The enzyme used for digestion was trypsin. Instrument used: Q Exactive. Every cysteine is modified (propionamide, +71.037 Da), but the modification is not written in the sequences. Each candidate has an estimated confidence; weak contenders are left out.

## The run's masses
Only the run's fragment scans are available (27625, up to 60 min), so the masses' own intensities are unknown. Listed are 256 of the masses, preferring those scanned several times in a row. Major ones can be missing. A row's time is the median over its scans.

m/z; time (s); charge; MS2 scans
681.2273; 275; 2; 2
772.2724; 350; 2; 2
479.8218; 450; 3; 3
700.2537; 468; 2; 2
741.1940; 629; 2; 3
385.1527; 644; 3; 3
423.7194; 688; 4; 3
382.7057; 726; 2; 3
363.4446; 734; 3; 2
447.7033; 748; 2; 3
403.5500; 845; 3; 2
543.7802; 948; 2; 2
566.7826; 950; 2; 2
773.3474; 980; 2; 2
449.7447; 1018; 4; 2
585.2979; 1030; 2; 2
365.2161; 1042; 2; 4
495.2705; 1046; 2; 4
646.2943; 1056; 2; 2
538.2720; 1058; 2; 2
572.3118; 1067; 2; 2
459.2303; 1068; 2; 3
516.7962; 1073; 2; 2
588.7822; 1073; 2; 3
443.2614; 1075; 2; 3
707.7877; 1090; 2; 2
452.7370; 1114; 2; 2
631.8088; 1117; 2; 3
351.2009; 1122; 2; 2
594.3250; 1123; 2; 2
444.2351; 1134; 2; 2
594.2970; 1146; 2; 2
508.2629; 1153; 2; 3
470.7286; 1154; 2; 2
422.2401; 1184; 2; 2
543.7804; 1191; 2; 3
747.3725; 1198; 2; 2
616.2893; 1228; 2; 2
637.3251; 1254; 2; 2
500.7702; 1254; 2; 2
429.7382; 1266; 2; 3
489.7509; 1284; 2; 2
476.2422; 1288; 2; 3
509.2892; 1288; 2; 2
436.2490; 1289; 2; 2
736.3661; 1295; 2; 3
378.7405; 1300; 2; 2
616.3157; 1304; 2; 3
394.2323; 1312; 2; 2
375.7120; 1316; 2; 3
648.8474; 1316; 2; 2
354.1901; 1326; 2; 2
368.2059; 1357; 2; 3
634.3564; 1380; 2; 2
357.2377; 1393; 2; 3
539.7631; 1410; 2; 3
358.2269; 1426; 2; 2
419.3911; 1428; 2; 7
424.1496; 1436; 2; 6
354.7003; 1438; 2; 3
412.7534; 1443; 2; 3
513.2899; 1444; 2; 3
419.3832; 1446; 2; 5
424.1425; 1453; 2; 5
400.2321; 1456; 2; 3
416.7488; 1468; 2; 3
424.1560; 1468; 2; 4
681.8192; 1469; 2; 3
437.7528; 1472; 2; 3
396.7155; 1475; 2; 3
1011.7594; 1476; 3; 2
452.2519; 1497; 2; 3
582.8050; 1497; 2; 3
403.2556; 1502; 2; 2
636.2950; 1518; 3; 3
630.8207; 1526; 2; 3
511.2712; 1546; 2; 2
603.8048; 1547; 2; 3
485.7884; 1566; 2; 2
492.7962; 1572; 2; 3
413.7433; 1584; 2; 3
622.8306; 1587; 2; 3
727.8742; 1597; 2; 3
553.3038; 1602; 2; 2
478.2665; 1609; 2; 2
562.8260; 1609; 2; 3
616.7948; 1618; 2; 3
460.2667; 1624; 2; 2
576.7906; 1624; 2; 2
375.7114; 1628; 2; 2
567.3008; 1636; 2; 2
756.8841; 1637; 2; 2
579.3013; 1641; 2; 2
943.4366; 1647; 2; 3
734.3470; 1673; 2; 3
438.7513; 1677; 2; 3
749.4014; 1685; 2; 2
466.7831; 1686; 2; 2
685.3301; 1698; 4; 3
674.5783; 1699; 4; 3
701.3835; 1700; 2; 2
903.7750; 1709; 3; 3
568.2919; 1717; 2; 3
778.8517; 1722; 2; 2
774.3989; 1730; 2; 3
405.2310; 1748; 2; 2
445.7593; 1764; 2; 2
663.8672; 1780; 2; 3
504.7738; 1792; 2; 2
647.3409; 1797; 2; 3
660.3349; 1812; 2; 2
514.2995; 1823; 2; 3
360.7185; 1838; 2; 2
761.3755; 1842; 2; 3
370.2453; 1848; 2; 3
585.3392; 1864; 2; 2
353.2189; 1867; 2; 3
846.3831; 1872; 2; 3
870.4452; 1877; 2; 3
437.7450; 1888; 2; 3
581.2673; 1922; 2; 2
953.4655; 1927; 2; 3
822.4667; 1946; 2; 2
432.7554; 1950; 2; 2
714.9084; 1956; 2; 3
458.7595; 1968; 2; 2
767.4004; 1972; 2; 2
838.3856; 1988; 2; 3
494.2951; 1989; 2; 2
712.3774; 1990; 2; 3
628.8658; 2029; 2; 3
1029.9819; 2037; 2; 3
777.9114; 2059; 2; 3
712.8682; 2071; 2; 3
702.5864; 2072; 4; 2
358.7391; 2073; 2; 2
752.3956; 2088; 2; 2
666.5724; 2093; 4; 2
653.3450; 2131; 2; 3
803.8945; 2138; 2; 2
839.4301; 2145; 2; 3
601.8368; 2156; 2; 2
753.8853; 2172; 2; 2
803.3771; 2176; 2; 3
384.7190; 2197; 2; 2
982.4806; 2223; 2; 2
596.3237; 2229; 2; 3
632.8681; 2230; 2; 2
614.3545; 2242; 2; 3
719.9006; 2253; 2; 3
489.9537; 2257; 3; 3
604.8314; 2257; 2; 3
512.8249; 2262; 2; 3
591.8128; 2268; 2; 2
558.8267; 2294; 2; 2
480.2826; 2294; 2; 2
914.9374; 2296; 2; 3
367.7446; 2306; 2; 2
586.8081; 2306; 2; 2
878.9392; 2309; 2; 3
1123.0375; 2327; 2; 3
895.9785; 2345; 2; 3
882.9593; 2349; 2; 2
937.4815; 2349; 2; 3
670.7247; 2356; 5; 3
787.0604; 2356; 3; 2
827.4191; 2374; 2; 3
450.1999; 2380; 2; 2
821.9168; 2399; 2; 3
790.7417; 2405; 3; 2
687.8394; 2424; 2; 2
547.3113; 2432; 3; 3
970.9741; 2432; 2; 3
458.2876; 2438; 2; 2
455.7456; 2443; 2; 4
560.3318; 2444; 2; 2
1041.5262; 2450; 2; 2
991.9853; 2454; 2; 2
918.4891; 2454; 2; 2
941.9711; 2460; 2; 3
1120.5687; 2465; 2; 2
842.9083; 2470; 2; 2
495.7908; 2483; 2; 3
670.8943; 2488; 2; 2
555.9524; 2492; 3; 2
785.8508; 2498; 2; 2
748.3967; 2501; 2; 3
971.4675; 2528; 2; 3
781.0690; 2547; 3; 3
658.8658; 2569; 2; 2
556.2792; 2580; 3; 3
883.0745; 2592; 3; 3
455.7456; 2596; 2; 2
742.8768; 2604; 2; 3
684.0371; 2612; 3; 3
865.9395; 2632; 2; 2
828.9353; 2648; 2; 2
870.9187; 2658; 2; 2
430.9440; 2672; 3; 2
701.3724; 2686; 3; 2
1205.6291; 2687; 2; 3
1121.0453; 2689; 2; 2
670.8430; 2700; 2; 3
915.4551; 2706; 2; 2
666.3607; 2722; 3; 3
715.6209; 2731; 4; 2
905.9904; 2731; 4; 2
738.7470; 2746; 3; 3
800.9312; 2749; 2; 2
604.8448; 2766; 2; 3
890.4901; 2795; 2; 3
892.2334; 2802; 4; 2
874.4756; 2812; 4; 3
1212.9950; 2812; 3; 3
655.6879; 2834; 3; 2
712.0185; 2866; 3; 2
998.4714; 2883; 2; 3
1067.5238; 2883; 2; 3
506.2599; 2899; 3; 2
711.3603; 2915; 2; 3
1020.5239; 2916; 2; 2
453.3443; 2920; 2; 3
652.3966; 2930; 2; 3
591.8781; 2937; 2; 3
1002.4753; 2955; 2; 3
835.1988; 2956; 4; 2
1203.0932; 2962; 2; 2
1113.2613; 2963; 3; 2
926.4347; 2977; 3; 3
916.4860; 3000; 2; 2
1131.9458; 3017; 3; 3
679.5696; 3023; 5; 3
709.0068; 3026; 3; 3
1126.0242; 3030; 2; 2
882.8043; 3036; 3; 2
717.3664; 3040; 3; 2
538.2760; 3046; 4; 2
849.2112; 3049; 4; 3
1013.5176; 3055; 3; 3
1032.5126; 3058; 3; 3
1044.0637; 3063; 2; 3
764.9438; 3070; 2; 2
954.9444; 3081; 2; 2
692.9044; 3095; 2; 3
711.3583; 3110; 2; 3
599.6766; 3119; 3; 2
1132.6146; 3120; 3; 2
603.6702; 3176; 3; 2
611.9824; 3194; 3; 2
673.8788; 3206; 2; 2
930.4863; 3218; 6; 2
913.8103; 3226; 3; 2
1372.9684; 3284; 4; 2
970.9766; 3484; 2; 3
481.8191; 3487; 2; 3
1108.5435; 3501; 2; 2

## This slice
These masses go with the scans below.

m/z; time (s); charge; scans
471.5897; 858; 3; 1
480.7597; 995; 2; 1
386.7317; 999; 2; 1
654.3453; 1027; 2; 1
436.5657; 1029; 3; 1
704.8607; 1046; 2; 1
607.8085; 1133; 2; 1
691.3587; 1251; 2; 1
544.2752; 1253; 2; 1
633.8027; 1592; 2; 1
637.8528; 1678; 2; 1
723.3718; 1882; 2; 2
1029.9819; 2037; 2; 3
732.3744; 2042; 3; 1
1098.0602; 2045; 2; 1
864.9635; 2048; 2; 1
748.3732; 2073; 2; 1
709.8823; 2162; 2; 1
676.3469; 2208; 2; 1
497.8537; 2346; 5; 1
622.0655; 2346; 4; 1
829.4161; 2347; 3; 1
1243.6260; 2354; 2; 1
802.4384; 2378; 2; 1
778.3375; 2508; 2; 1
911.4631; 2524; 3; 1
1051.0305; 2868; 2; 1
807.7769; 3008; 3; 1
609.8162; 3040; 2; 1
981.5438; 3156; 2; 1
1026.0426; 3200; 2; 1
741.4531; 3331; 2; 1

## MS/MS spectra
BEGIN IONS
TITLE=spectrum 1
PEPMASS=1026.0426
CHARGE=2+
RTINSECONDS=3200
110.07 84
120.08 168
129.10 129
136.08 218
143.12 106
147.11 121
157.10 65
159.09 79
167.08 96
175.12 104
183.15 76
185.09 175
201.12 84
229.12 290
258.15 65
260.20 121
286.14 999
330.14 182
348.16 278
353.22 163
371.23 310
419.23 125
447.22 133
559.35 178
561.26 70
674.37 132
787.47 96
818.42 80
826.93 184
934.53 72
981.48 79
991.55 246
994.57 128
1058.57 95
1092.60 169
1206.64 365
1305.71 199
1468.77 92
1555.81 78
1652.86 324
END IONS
What each peak is: {"120.08": "imm(F)", "129.10": "y1-H2O", "136.08": "imm(Y)", "147.11": "y1", "157.10": "internal PS-CO", "167.08": "internal PS-H2O", "185.09": "internal PS", "201.12": "a2", "229.12": "b2", "258.15": "a3", "260.20": "y2", "286.14": "b3", "330.14": "internal PSY-H2O", "348.16": "internal PSY", "419.23": "internal TGFI", "447.22": "internal PSYV", "559.35": "y5", "674.37": "y6", "787.47": "y7", "818.42": "y15-NH3^2", "826.93": "y15^2", "934.53": "y8", "991.55": "y9", "1092.60": "y10", "1206.64": "y11", "1305.71": "y12", "1468.77": "y13", "1555.81": "y14", "1652.86": "y15"}
Ranking:
#1 LDGLPSYVNTGFIDAEVLK, 0.99

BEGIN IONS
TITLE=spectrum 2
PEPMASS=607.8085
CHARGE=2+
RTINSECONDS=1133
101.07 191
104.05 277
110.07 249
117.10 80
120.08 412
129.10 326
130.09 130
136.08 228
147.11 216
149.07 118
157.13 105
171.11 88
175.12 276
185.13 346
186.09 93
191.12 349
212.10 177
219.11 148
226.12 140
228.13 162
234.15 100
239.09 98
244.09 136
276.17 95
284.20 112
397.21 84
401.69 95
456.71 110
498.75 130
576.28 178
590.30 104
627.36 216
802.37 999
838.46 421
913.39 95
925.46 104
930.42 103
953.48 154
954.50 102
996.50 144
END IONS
What each peak is: {"120.08": "imm(F)", "129.10": "y1-H2O", "130.09": "y1-NH3", "136.08": "imm(Y)", "147.11": "y1", "191.12": "a2", "219.11": "b2", "234.15": "y2", "244.09": "internal AGD", "397.21": "y3", "498.75": "y9^2", "590.30": "b6", "925.46": "y8", "996.50": "y9"}
Ranking:
#1 AFAGDKEVYSK, 0.99

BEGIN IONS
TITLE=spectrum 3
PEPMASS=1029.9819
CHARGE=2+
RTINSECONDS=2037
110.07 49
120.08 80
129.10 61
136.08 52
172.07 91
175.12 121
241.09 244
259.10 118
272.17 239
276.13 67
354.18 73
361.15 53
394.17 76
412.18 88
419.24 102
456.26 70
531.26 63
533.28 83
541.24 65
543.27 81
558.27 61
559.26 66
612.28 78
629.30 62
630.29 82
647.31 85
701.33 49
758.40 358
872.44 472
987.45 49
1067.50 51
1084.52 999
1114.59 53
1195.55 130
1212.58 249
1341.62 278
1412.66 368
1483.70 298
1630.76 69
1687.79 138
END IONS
What each peak is: {"120.08": "imm(F)", "172.07": "b2", "175.12": "y1", "241.09": "b3-H2O", "259.10": "b3", "272.17": "y2", "276.13": "internal GFA", "354.18": "b4-H2O", "412.18": "b5-NH3", "419.24": "y3", "533.28": "y4", "558.27": "b6-H2O", "559.26": "b6-NH3", "629.30": "b7-H2O", "630.29": "b7-NH3", "647.31": "b7", "701.33": "b8-NH3", "758.40": "y6", "872.44": "y7", "1084.52": "y9", "1195.55": "y10-NH3", "1212.58": "y10", "1341.62": "y11", "1412.66": "y12", "1483.70": "y13", "1630.76": "y14", "1687.79": "y15"}
Ranking:
#1 NGSLGFAAEQPDNPQNFPR, 0.90

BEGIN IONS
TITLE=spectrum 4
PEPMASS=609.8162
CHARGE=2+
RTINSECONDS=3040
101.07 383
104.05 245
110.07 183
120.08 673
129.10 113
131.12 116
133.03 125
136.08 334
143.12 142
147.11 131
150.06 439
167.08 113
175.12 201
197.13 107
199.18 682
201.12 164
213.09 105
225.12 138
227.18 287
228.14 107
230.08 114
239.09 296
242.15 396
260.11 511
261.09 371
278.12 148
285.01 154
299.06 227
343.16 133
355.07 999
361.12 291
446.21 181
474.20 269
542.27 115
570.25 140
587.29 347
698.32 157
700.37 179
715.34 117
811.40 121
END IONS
What each peak is: {"101.07": "imm(Q)", "104.05": "imm(M)", "150.06": "y1", "199.18": "a2", "227.18": "b2", "260.11": "y2-H2O", "261.09": "y2-NH3", "278.12": "y2", "343.16": "internal DNI", "361.12": "internal MDN", "474.20": "internal IMDN", "570.25": "b5-NH3", "587.29": "b5", "700.37": "b6", "811.40": "b7-NH3"}
Ranking:
#1 LIMDNIQLQM, 0.99

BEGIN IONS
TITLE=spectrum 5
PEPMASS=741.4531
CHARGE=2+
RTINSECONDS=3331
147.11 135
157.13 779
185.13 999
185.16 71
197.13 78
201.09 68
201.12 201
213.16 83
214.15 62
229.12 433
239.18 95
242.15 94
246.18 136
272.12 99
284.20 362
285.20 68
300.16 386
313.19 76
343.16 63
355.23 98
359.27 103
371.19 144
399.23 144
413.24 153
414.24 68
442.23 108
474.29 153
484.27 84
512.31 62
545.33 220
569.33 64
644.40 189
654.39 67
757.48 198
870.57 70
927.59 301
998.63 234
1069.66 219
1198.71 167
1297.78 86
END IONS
What each peak is: {"147.11": "y1", "157.13": "a2", "185.13": "b2", "185.16": "internal IV-CO", "201.09": "internal EA", "201.12": "internal VE-CO", "213.16": "internal IV", "229.12": "internal VE", "242.15": "internal AGL", "246.18": "y2", "272.12": "internal EAA", "284.20": "b3", "300.16": "internal VEA", "313.19": "internal AAGL", "355.23": "internal AGLL", "359.27": "y3", "399.23": "internal LVAD", "413.24": "b4", "474.29": "y4", "484.27": "b5", "545.33": "y5", "644.40": "y6", "757.48": "y7", "870.57": "y8", "927.59": "y9", "998.63": "y10", "1069.66": "y11", "1198.71": "y12", "1297.78": "y13"}
Ranking:
#1 AIVEAAGLLVADIVK, 0.99

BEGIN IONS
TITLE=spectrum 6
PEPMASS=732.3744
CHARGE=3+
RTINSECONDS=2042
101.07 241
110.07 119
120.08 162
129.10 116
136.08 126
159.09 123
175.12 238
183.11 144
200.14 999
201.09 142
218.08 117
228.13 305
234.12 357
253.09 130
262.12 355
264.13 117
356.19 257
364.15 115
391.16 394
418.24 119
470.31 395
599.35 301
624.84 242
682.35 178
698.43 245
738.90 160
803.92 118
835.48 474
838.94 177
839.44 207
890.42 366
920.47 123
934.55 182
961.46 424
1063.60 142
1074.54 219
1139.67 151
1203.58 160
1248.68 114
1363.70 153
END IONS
What each peak is: {"101.07": "imm(Q)", "110.07": "imm(H)", "136.08": "imm(Y)", "175.12": "y1", "200.14": "a2", "201.09": "internal AE", "228.13": "b2", "356.19": "b3", "364.15": "internal YAE", "418.24": "y7^2", "470.31": "y4", "599.35": "y5", "624.84": "y11^2", "682.35": "y12^2", "698.43": "y6", "738.90": "y13^2", "835.48": "y7", "838.94": "y15^2", "839.44": "y15^2 M+1", "920.47": "y16^2", "934.55": "y8", "961.46": "b17^2", "1063.60": "y9", "1248.68": "y11", "1363.70": "y12"}
Ranking:
#1 NIQYAEIDGQEVHVEPVVR, 0.99

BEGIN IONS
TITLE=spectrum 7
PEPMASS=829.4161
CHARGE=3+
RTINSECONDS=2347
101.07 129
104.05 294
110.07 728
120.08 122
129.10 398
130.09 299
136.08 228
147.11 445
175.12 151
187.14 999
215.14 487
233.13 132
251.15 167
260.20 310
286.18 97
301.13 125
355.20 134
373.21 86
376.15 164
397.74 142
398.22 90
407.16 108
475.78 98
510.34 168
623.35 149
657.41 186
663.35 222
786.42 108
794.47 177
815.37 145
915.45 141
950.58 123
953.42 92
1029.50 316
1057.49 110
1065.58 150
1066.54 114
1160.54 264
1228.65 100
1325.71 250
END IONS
What each peak is: {"104.05": "imm(M)", "110.07": "imm(H)", "120.08": "imm(F)", "129.10": "y1-H2O", "130.09": "y1-NH3", "136.08": "imm(Y)", "147.11": "y1", "187.14": "y3^2", "215.14": "b2", "251.15": "internal LH", "260.20": "y2", "286.18": "b3", "301.13": "internal HY", "355.20": "b4-H2O", "373.21": "b4", "376.15": "internal PYD", "397.74": "y6^2", "407.16": "internal YEN", "475.78": "y8^2", "510.34": "y4", "623.35": "b6", "657.41": "y5", "663.35": "y11^2", "786.42": "b7", "794.47": "y6", "1029.50": "b9", "1065.58": "y9", "1160.54": "b10", "1228.65": "y10", "1325.71": "y11"}
Ranking:
#1 TLASLHYENMPYDGVHFHILK as its M+1 isotope, 0.99

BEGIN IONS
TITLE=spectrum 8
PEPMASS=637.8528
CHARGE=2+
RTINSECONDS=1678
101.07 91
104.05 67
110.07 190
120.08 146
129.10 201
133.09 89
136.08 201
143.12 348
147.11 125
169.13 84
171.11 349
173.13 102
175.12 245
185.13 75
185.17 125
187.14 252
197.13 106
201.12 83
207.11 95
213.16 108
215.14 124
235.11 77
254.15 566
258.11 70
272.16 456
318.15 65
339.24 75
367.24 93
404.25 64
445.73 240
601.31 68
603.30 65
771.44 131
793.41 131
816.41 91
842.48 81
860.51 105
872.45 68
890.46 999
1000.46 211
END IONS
What each peak is: {"129.10": "y1-H2O", "143.12": "a2", "147.11": "y1", "171.11": "b2", "173.13": "internal SL-CO", "187.14": "internal IT-CO", "197.13": "internal IT-H2O", "201.12": "internal SL", "215.14": "internal IT", "254.15": "b3-H2O", "272.16": "b3", "367.24": "b4-H2O", "404.25": "y4", "445.73": "y9^2", "793.41": "y8", "872.45": "y9-H2O", "890.46": "y9"}
Ranking:
#1 GITLPSNSTGSLK, 0.99

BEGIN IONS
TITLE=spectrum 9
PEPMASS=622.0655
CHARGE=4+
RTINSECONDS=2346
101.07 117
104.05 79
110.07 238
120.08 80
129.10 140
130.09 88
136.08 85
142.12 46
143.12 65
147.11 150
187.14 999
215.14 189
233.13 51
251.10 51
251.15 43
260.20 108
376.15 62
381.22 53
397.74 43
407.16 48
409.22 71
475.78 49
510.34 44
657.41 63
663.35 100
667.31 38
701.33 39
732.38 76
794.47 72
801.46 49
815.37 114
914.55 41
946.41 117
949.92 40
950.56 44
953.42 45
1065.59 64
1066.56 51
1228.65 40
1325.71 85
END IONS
What each peak is: {"104.05": "imm(M)", "110.07": "imm(H)", "120.08": "imm(F)", "129.10": "y1-H2O", "130.09": "y1-NH3", "136.08": "imm(Y)", "147.11": "y1", "187.14": "y3^2", "215.14": "b2", "251.15": "internal LH", "260.20": "y2", "376.15": "internal PYD", "397.74": "y6^2", "407.16": "internal YEN", "409.22": "internal ASLH", "475.78": "y8^2", "510.34": "y4", "657.41": "y5", "663.35": "y11^2", "794.47": "y6", "950.56": "y8", "1065.59": "y9", "1228.65": "y10", "1325.71": "y11"}
Ranking:
#1 TLASLHYENMPYDGVHFHILK, 0.99

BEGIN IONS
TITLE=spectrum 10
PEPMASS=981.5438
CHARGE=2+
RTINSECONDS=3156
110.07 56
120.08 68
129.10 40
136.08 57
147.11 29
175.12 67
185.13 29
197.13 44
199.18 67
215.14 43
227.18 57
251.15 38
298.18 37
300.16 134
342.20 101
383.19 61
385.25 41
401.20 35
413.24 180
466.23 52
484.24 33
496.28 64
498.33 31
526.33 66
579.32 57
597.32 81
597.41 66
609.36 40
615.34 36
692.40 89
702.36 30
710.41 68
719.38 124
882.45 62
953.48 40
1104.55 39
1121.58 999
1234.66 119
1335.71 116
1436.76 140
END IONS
What each peak is: {"120.08": "imm(F)", "136.08": "imm(Y)", "175.12": "y1", "185.13": "internal AL", "197.13": "internal PV", "199.18": "a2", "215.14": "internal LT", "227.18": "b2", "300.16": "internal IDA", "342.20": "b3", "385.25": "a4", "401.20": "internal DALT", "413.24": "b4", "526.33": "b5", "609.36": "b6-H2O", "702.36": "y6-NH3", "710.41": "b7-H2O", "719.38": "y6", "882.45": "y7", "953.48": "y8", "1104.55": "y10-NH3", "1121.58": "y10", "1234.66": "y11", "1335.71": "y12", "1436.76": "y13"}
Ranking:
#1 LIDALTTLPAAYPVFSNR, 0.99

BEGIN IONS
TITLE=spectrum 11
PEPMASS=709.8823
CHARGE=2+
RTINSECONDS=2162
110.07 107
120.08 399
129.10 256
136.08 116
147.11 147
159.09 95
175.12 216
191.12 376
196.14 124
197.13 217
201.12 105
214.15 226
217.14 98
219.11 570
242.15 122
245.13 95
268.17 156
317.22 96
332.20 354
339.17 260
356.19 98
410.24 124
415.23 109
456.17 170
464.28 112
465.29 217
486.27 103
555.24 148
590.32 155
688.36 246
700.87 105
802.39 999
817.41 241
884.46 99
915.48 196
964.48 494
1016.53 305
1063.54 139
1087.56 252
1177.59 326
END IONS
What each peak is: {"120.08": "imm(F)", "129.10": "y1-H2O", "147.11": "y1", "191.12": "a2", "201.12": "internal VT", "219.11": "b2", "332.20": "b3", "456.17": "internal PDDQ", "486.27": "b5-H2O", "555.24": "internal PDDQV", "590.32": "y5", "802.39": "y7", "915.48": "y8", "1016.53": "y9", "1087.56": "y10"}
Ranking:
#1 AFLATLPDDQVTK, 0.99
Further peaks fit a co-eluting peptide: QLNVFEGEVVER (2+, m/z 709.87): y1 175.12, b2 242.15, b3 356.19, y6 688.36, y7 817.41, y8 964.48, y9 1063.54, y10 1177.59

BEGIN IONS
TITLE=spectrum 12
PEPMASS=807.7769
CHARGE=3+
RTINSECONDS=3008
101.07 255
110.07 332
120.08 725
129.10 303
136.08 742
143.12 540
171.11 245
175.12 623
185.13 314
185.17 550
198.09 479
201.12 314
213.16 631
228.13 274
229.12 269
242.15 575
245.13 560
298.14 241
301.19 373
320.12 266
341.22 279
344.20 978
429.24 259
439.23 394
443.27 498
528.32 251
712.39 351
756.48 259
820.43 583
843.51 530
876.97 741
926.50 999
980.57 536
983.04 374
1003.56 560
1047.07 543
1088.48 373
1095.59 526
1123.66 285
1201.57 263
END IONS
What each peak is: {"101.07": "imm(Q)", "110.07": "imm(H)", "175.12": "y1", "198.09": "b3-H2O", "228.13": "internal GIG", "242.15": "internal IGA", "341.22": "internal LLN", "439.23": "b6-H2O", "712.39": "y13^2", "756.48": "y7", "820.43": "y15^2", "843.51": "y8", "876.97": "y16^2", "926.50": "y17^2", "980.57": "y9", "983.04": "y18^2", "1047.07": "y20^2", "1095.59": "y10"}
Ranking:
#1 GTGIGAIVLTDSQIDHSAGLLNLR, 0.90

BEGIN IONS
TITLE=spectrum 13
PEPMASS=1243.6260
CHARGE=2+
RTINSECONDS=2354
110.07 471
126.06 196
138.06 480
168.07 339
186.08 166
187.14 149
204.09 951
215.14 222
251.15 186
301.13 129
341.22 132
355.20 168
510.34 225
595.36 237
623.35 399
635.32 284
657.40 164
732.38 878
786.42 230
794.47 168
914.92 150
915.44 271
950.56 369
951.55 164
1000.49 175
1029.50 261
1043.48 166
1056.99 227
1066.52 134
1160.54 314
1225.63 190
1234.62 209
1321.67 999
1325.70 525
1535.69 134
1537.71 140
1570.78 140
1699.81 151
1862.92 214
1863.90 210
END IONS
What each peak is: {"110.07": "imm(H)", "187.14": "a2", "215.14": "b2", "251.15": "internal LH", "301.13": "internal HY", "355.20": "b4-H2O", "510.34": "y4", "595.36": "a6", "623.35": "b6", "657.40": "y5", "786.42": "b7", "794.47": "y6", "914.92": "b16^2", "950.56": "y8", "1000.49": "y16^2", "1029.50": "b9", "1056.99": "b18^2", "1160.54": "b10", "1234.62": "precursor-NH3^2", "1325.70": "y11", "1535.69": "b13", "1570.78": "y13", "1699.81": "y14", "1862.92": "y15"}
Ranking:
#1 TLASLHYENMPYDGVHFHILK as its M+1 isotope, 0.99

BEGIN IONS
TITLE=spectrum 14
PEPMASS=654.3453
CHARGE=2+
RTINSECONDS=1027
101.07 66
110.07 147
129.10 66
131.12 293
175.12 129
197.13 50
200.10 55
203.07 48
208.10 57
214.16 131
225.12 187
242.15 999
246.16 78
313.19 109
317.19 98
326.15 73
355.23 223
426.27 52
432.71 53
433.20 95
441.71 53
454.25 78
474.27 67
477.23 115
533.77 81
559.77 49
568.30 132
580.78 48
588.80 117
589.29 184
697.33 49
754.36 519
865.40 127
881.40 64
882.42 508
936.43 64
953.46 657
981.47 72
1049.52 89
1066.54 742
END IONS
What each peak is: {"101.07": "imm(Q)", "110.07": "imm(H)", "175.12": "y1", "200.10": "internal AQ", "214.16": "a2", "225.12": "b2-NH3", "242.15": "b2", "246.16": "y2", "313.19": "internal QLA", "317.19": "y3", "355.23": "b3", "426.27": "b4", "432.71": "y8-H2O^2", "433.20": "y8-NH3^2", "441.71": "y8^2", "454.25": "y4", "477.23": "y9^2", "533.77": "y10^2", "568.30": "y5", "588.80": "y11-H2O^2", "589.29": "y11-NH3^2", "754.36": "y7", "865.40": "y8-NH3", "882.42": "y8", "936.43": "y9-NH3", "953.46": "y9", "1049.52": "y10-NH3", "1066.54": "y10"}
Ranking:
#1 IQLAQGENHAAR, 0.99

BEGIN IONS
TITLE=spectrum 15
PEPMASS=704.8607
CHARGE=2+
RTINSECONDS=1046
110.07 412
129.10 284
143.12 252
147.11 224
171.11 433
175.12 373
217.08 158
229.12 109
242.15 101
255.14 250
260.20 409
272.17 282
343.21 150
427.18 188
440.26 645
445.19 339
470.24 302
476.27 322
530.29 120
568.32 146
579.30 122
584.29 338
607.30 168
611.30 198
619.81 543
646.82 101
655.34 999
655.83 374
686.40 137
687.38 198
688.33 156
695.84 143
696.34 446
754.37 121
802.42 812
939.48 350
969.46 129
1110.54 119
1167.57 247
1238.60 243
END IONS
What each peak is: {"110.07": "imm(H)", "143.12": "a2", "171.11": "b2", "175.12": "y1", "242.15": "b3", "255.14": "y2-NH3", "272.17": "y2", "343.21": "y3", "440.26": "y4", "568.32": "y5", "579.30": "a7", "584.29": "y11^2", "607.30": "b7", "611.30": "y12-NH3^2", "619.81": "y12^2", "646.82": "y13-NH3^2", "695.84": "precursor-H2O^2", "696.34": "precursor-NH3^2", "754.37": "b8", "802.42": "y7", "939.48": "y8", "969.46": "b10", "1110.54": "y10", "1167.57": "y11", "1238.60": "y12"}
Ranking:
#1 VAAGGNHFSQPAPR, 0.99

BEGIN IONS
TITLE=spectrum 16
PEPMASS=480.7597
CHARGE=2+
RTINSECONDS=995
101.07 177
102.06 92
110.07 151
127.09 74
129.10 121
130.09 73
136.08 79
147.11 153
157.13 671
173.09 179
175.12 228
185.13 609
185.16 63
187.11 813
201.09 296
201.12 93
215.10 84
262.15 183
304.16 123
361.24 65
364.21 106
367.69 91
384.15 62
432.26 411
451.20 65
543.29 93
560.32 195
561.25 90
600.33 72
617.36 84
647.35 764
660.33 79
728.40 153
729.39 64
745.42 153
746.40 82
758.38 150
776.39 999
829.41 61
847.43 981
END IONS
What each peak is: {"101.07": "imm(Q)", "102.06": "imm(E)", "157.13": "a2", "173.09": "internal AE-CO", "175.12": "y1", "185.13": "b2", "201.09": "internal AE", "262.15": "y2", "432.26": "y4", "543.29": "y5-NH3", "560.32": "y5", "647.35": "y6", "758.38": "y7-H2O", "776.39": "y7", "829.41": "y8-H2O", "847.43": "y8"}
Ranking:
#1 IAESQGISR, 0.99

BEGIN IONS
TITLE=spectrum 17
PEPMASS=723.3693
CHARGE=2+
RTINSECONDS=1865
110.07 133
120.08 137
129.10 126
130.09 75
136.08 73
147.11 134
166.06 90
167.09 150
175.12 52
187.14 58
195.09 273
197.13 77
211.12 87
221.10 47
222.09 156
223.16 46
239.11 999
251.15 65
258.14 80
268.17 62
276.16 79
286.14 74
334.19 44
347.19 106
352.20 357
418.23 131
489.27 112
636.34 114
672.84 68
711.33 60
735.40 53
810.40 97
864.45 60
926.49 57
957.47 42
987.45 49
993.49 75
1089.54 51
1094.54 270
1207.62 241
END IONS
What each peak is: {"110.07": "imm(H)", "120.08": "imm(F)", "129.10": "y1-H2O", "130.09": "y1-NH3", "147.11": "y1", "211.12": "a2", "221.10": "b2-H2O", "223.16": "internal HL-CO", "239.11": "b2", "251.15": "internal HL", "258.14": "y2-H2O", "276.16": "y2", "334.19": "b3-H2O", "347.19": "y3", "352.20": "b3", "418.23": "y4", "489.27": "y5", "636.34": "y6", "672.84": "y12^2", "711.33": "b6", "735.40": "y7", "810.40": "b7", "864.45": "y8", "957.47": "b8", "993.49": "y9", "1094.54": "y10", "1207.62": "y11"}
Ranking:
#1 THLTEEVFAAAEK, 0.99

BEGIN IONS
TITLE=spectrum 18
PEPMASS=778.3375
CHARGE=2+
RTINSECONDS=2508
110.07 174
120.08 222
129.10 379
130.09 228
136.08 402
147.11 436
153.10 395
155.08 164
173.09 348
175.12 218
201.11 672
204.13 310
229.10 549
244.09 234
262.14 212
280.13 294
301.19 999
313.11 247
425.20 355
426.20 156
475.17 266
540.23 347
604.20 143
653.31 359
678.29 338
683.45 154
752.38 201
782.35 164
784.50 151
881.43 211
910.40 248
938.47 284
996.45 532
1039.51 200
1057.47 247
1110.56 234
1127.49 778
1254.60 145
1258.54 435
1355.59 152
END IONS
What each peak is: {"129.10": "y1-H2O", "130.09": "y1-NH3", "136.08": "imm(Y)", "147.11": "y1", "173.09": "a2", "201.11": "internal PM-CO", "229.10": "internal PM", "262.14": "y2", "280.13": "b3-H2O", "425.20": "y3", "540.23": "y4", "653.31": "y5", "678.29": "y11^2", "752.38": "y6", "881.43": "y7", "996.45": "y8", "1127.49": "y9", "1258.54": "y10", "1355.59": "y11"}
Ranking:
#1 EAPMMDEVLDYDK, 0.99

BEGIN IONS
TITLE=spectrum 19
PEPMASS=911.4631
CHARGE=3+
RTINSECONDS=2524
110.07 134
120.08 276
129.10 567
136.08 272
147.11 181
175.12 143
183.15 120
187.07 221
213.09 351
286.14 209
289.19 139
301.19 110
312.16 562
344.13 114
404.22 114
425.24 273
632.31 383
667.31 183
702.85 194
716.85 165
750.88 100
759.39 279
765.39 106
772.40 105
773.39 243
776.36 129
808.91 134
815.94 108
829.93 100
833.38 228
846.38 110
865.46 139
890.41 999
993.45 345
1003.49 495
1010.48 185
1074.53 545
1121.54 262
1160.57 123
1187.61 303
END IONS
What each peak is: {"120.08": "imm(F)", "129.10": "y1-H2O", "147.11": "y1", "187.07": "internal DA", "213.09": "internal PD", "289.19": "y3", "312.16": "internal PDV", "344.13": "internal PMD", "404.22": "y4", "425.24": "internal PDVI", "632.31": "y6", "667.31": "b12^2", "716.85": "b13^2", "773.39": "b14^2", "776.36": "y8", "829.93": "b15^2", "833.38": "y9", "846.38": "b8", "865.46": "b16^2", "890.41": "y10", "993.45": "b9", "1003.49": "y11", "1074.53": "y12", "1121.54": "b10", "1187.61": "y13"}
Ranking:
#1 KGAEQMNSFKPDVIIALGGGSPMDAAK, 0.99

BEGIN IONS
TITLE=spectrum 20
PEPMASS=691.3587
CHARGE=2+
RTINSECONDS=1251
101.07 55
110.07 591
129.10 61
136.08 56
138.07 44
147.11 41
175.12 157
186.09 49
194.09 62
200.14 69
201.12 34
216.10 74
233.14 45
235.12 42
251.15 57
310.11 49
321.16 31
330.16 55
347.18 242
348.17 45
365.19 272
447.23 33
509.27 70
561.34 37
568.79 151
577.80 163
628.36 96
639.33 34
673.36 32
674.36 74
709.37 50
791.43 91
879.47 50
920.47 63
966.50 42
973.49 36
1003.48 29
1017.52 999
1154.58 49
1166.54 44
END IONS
What each peak is: {"110.07": "imm(H)", "175.12": "y1", "200.14": "a2", "235.12": "internal HP", "251.15": "internal LH", "347.18": "b3-H2O", "348.17": "b3-NH3", "365.19": "b3", "509.27": "y9^2", "561.34": "y5", "568.79": "y10-H2O^2", "577.80": "y10^2", "791.43": "y7", "920.47": "y8", "1017.52": "y9", "1154.58": "y10"}
Ranking:
#1 NLHPETETALTR, 0.99

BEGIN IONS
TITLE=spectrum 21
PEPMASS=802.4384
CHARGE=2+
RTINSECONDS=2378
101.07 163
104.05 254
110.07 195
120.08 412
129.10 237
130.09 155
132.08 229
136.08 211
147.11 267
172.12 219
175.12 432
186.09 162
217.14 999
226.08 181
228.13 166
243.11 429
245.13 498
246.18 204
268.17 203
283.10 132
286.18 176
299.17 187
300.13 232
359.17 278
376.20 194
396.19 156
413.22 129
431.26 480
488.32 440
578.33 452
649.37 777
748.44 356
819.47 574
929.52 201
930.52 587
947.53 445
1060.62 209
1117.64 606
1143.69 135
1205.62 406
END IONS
What each peak is: {"101.07": "imm(Q)", "104.05": "imm(M)", "120.08": "imm(F)", "129.10": "y1-H2O", "130.09": "y1-NH3", "147.11": "y1", "186.09": "internal QG", "217.14": "a2", "228.13": "internal LN", "243.11": "internal NQ", "245.13": "b2", "246.18": "y2", "299.17": "internal QGL", "300.13": "internal NQG", "359.17": "b3", "413.22": "internal LNQG", "431.26": "y4", "578.33": "y5", "649.37": "y6", "748.44": "y7", "819.47": "y8", "947.53": "y9", "1060.62": "y10", "1117.64": "y11"}
Ranking:
#1 MLNQGLQAVAFGQVK, 0.99

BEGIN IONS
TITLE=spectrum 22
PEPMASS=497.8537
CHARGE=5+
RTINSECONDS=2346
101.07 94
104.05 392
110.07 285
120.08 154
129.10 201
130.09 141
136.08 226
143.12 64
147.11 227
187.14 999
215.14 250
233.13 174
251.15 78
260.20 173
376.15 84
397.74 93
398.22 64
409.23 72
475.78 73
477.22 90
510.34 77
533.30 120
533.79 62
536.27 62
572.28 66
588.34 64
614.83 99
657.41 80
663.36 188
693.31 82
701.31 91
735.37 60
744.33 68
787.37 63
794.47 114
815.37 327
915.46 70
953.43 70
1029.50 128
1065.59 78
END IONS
The same neutral mass as scan 9, in a different charge state and at about the same time. Shared peaks include scan 9's y3^2, y4, y5, y6, y6^2, y8^2, y9 and y11^2.
What each peak is: {"104.05": "imm(M)", "110.07": "imm(H)", "120.08": "imm(F)", "129.10": "y1-H2O", "130.09": "y1-NH3", "136.08": "imm(Y)", "147.11": "y1", "187.14": "y3^2", "215.14": "b2", "251.15": "internal LH", "260.20": "y2", "376.15": "internal PYD", "397.74": "y6^2", "398.22": "internal FHI", "475.78": "y8^2", "510.34": "y4", "533.30": "y9^2", "614.83": "y10^2", "657.41": "y5", "663.36": "y11^2", "794.47": "y6", "915.46": "b8", "1029.50": "b9", "1065.59": "y9"}
Ranking:
#1 TLASLHYENMPYDGVHFHILK, 0.99

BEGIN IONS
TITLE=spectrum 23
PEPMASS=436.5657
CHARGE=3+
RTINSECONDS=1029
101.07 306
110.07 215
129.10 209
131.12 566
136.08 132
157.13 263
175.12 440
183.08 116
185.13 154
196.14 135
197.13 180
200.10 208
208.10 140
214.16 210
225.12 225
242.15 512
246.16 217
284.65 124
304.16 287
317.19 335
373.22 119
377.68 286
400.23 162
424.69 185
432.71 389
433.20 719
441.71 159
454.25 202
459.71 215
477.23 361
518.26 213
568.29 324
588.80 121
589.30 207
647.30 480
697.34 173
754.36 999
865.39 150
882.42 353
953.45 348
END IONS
The same neutral mass as scan 14, in a different charge state and at about the same time. Shared peaks include scan 14's y3, y4, y5, y7, y8, y8^2, y9 and y9^2.
What each peak is: {"101.07": "imm(Q)", "110.07": "imm(H)", "157.13": "internal LA-CO", "175.12": "y1", "185.13": "internal LA", "200.10": "internal AQ", "214.16": "a2", "225.12": "b2-NH3", "242.15": "b2", "246.16": "y2", "284.65": "y5^2", "317.19": "y3", "377.68": "y7^2", "432.71": "y8-H2O^2", "433.20": "y8-NH3^2", "441.71": "y8^2", "454.25": "y4", "477.23": "y9^2", "568.29": "y5", "588.80": "y11-H2O^2", "589.30": "y11-NH3^2", "697.34": "y6", "754.36": "y7", "865.39": "y8-NH3", "882.42": "y8", "953.45": "y9"}
Ranking:
#1 IQLAQGENHAAR, 0.99

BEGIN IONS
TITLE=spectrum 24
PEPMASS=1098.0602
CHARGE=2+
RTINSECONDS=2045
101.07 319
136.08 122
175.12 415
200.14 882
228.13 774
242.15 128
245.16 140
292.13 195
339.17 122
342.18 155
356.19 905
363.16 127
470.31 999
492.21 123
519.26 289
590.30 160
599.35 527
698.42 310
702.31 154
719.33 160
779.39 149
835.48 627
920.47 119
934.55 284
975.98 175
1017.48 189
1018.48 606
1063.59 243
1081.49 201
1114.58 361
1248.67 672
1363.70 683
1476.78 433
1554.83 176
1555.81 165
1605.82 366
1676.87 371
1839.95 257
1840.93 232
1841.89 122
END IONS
Same neutral mass as scan 6, at another charge and at about the same time. Recurring here: scan 6's y5, y6, y7, y8, y9, y11, y12 and y16^2.
What each peak is: {"101.07": "imm(Q)", "136.08": "imm(Y)", "175.12": "y1", "200.14": "a2", "228.13": "b2", "242.15": "internal IQ", "292.13": "internal QY", "339.17": "b3-NH3", "356.19": "b3", "363.16": "internal QYA", "470.31": "y4", "492.21": "internal QYAE", "519.26": "b4", "590.30": "b5", "599.35": "y5", "698.42": "y6", "702.31": "b6-NH3", "719.33": "b6", "835.48": "y7", "920.47": "y16^2", "934.55": "y8", "975.98": "y17-NH3^2", "1063.59": "y9", "1248.67": "y11", "1363.70": "y12", "1476.78": "y13", "1605.82": "y14", "1676.87": "y15"}
Ranking:
#1 NIQYAEIDGQEVHVEPVVR, 0.99

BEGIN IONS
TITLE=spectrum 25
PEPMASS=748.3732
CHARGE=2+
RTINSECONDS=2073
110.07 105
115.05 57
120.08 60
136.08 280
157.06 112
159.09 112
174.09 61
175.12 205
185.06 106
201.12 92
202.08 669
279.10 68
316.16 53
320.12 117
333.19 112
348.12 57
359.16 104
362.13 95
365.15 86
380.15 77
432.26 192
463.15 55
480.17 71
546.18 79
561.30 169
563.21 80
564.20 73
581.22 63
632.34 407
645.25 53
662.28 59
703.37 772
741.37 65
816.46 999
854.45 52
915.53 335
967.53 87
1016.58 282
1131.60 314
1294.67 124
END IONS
What each peak is: {"136.08": "imm(Y)", "174.09": "a2", "175.12": "y1", "185.06": "b2-NH3", "201.12": "internal TV", "202.08": "b2", "279.10": "internal YD", "316.16": "y3-NH3", "333.19": "y3", "348.12": "b3-NH3", "362.13": "internal YDT-H2O", "365.15": "b3", "380.15": "internal YDT", "432.26": "y4", "463.15": "b4-NH3", "480.17": "b4", "561.30": "y5", "563.21": "b5-H2O", "564.20": "b5-NH3", "581.22": "b5", "632.34": "y6", "662.28": "b6-H2O", "703.37": "y7", "816.46": "y8", "915.53": "y9", "1016.58": "y10", "1131.60": "y11", "1294.67": "y12"}
Ranking:
#1 SNYDTVLAAEVSAR, 0.99

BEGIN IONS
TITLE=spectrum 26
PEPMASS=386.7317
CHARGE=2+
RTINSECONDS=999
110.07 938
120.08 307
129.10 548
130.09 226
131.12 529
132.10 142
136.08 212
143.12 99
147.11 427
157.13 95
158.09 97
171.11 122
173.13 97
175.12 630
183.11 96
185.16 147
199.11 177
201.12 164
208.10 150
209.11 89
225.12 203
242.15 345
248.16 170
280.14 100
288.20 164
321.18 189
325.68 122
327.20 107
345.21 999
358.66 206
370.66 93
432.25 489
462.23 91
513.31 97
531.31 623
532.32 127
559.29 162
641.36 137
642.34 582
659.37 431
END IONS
What each peak is: {"129.10": "y1-H2O", "130.09": "y1-NH3", "147.11": "y1", "171.11": "internal PT-CO", "199.11": "internal PT", "225.12": "b2-NH3", "242.15": "b2", "248.16": "y2", "321.18": "y6-H2O^2", "327.20": "y3-H2O", "345.21": "y3", "432.25": "y4", "513.31": "y5-H2O", "641.36": "y6-H2O", "642.34": "y6-NH3", "659.37": "y6"}
Ranking:
#1 IQVSPTK, 0.99

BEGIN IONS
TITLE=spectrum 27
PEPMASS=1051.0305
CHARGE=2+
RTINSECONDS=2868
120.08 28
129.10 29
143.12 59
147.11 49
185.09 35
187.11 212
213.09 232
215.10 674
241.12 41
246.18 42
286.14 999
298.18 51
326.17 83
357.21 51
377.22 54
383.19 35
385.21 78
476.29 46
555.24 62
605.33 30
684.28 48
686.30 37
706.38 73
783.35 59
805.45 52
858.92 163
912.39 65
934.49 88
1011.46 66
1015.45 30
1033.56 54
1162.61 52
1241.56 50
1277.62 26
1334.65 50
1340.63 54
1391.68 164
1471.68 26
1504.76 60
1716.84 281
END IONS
What each peak is: {"129.10": "y1-H2O", "147.11": "y1", "185.09": "internal PD-CO", "187.11": "a2", "213.09": "internal PD", "215.10": "b2", "246.18": "y2", "286.14": "b3", "326.17": "internal PDI", "357.21": "a4", "377.22": "y3", "383.19": "internal AVPD", "385.21": "b4", "476.29": "y4", "555.24": "internal PDIGGD", "605.33": "y5", "706.38": "y6", "805.45": "y7", "858.92": "y16^2", "934.49": "y8", "1033.56": "y9", "1162.61": "y10", "1334.65": "y12", "1391.68": "y13", "1504.76": "y14", "1716.84": "y16"}
Ranking:
#1 DVAVPDIGGDEVEVTEVMVK, 0.90

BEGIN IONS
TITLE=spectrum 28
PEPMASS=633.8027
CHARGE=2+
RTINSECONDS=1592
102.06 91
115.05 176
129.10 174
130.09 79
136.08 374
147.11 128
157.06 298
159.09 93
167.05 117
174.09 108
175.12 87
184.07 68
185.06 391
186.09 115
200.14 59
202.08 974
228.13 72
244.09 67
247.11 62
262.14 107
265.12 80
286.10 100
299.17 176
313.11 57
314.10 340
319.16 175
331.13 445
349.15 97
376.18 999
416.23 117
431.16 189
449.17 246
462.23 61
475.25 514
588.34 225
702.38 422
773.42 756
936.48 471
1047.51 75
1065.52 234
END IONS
What each peak is: {"102.06": "imm(E)", "115.05": "internal GG", "129.10": "y1-H2O", "130.09": "y1-NH3", "136.08": "imm(Y)", "147.11": "y1", "174.09": "a2", "184.07": "b2-H2O", "185.06": "b2-NH3", "186.09": "internal AN", "200.14": "internal NL-CO", "202.08": "b2", "228.13": "internal NL", "244.09": "internal NE", "262.14": "y2", "299.17": "internal ANL", "313.11": "b3-H2O", "314.10": "b3-NH3", "319.16": "y3", "331.13": "b3", "349.15": "internal YAN", "376.18": "y4", "462.23": "internal YANL", "475.25": "y5", "588.34": "y6", "702.38": "y7", "773.42": "y8", "936.48": "y9", "1047.51": "y10-H2O", "1065.52": "y10"}
Ranking:
#1 SNEYANLVGGDK, 0.99

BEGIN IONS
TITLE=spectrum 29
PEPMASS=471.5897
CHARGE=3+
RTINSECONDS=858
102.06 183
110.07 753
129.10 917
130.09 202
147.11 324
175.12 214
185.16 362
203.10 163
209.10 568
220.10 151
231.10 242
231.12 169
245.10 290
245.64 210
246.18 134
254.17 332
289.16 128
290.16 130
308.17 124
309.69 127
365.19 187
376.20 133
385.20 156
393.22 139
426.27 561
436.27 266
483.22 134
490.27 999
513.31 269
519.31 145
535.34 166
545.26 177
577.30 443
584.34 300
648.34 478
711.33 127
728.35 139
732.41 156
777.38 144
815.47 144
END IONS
What each peak is: {"102.06": "imm(E)", "110.07": "imm(H)", "129.10": "y1-H2O", "130.09": "y1-NH3", "147.11": "y1", "203.10": "internal TE-CO", "209.10": "internal HA", "231.10": "internal TE", "245.10": "internal PM(ox)", "245.64": "y4^2", "246.18": "y2", "289.16": "y5^2", "308.17": "internal HAV", "309.69": "b6-H2O^2", "393.22": "y3", "426.27": "y4-CH4SO", "436.27": "b4", "490.27": "y4", "513.31": "y5-CH4SO", "535.34": "b5", "577.30": "y5", "584.34": "y6-CH4SO", "648.34": "y6", "777.38": "y7"}
Ranking:
#1 VKHAVTEASPM(ox)VK, 0.99

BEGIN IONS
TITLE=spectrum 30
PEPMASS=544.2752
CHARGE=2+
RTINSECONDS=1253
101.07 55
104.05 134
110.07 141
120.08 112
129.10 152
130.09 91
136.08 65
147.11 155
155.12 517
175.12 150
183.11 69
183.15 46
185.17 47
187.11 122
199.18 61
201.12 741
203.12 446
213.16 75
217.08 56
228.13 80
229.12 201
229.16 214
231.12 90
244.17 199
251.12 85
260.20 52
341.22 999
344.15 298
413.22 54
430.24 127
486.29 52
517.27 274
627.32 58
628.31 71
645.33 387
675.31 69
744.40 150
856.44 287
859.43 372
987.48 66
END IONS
What each peak is: {"101.07": "imm(Q)", "175.12": "y1", "201.12": "a2", "229.12": "b2", "344.15": "b3", "413.22": "y4-NH3", "430.24": "y4", "517.27": "y5", "627.32": "y6-H2O", "628.31": "y6-NH3", "645.33": "y6", "744.40": "y7", "859.43": "y8"}
Ranking:
#1 DIDVQSPSAR, 0.99

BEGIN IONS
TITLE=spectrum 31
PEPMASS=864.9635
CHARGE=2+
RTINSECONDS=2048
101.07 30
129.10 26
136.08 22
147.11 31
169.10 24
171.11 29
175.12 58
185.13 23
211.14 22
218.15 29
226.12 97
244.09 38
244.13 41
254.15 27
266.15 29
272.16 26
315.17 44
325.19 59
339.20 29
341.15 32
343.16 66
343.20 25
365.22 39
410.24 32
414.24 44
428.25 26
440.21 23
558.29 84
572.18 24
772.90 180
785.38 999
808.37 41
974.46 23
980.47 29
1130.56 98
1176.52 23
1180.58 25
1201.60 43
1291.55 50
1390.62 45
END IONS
What each peak is: {"129.10": "y1-H2O", "136.08": "imm(Y)", "147.11": "y1", "185.13": "b2", "218.15": "y2", "315.17": "y3-H2O", "558.29": "y6", "772.90": "y16^2", "980.47": "y10", "1180.58": "y12"}
Ranking:
#1 IAPPAVSISATYPGADAK, 0.90

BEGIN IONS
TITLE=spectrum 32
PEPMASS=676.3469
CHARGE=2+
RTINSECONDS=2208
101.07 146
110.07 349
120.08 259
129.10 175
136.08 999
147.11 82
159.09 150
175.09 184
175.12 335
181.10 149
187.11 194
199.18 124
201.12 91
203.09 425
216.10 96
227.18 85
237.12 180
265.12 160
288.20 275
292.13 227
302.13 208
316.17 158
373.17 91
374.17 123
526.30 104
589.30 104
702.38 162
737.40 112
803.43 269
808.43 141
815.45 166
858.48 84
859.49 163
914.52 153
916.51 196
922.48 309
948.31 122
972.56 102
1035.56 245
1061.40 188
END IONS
What each peak is: {"101.07": "imm(Q)", "136.08": "imm(Y)", "175.12": "y1", "288.20": "y2", "589.30": "y5", "702.38": "y6", "803.43": "y7", "916.51": "y8"}
Ranking:
#1 SGYQLTLEGDLR, 0.99

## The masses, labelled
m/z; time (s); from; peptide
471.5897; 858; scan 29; VKHAVTEASPM(ox)VK
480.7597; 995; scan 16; IAESQGISR
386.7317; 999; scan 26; IQVSPTK
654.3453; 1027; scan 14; IQLAQGENHAAR
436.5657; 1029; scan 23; IQLAQGENHAAR
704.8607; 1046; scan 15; VAAGGNHFSQPAPR
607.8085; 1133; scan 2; AFAGDKEVYSK
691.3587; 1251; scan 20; NLHPETETALTR
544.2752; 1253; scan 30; DIDVQSPSAR
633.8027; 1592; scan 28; SNEYANLVGGDK
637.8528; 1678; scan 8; GITLPSNSTGSLK
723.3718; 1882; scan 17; THLTEEVFAAAEK
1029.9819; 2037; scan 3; NGSLGFAAEQPDNPQNFPR
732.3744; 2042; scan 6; NIQYAEIDGQEVHVEPVVR
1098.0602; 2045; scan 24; NIQYAEIDGQEVHVEPVVR
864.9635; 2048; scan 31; IAPPAVSISATYPGADAK
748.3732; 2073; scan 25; SNYDTVLAAEVSAR
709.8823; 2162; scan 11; AFLATLPDDQVTK
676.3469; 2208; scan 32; SGYQLTLEGDLR
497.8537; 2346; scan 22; TLASLHYENMPYDGVHFHILK
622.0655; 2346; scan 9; TLASLHYENMPYDGVHFHILK
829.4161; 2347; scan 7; TLASLHYENMPYDGVHFHILK as its M+1 isotope
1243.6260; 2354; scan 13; TLASLHYENMPYDGVHFHILK as its M+1 isotope
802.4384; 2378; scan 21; MLNQGLQAVAFGQVK
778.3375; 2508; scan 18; EAPMMDEVLDYDK
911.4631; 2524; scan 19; KGAEQMNSFKPDVIIALGGGSPMDAAK
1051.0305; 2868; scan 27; DVAVPDIGGDEVEVTEVMVK
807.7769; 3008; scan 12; GTGIGAIVLTDSQIDHSAGLLNLR
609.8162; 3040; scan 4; LIMDNIQLQM
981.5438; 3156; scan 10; LIDALTTLPAAYPVFSNR
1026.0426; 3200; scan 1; LDGLPSYVNTGFIDAEVLK
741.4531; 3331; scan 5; AIVEAAGLLVADIVK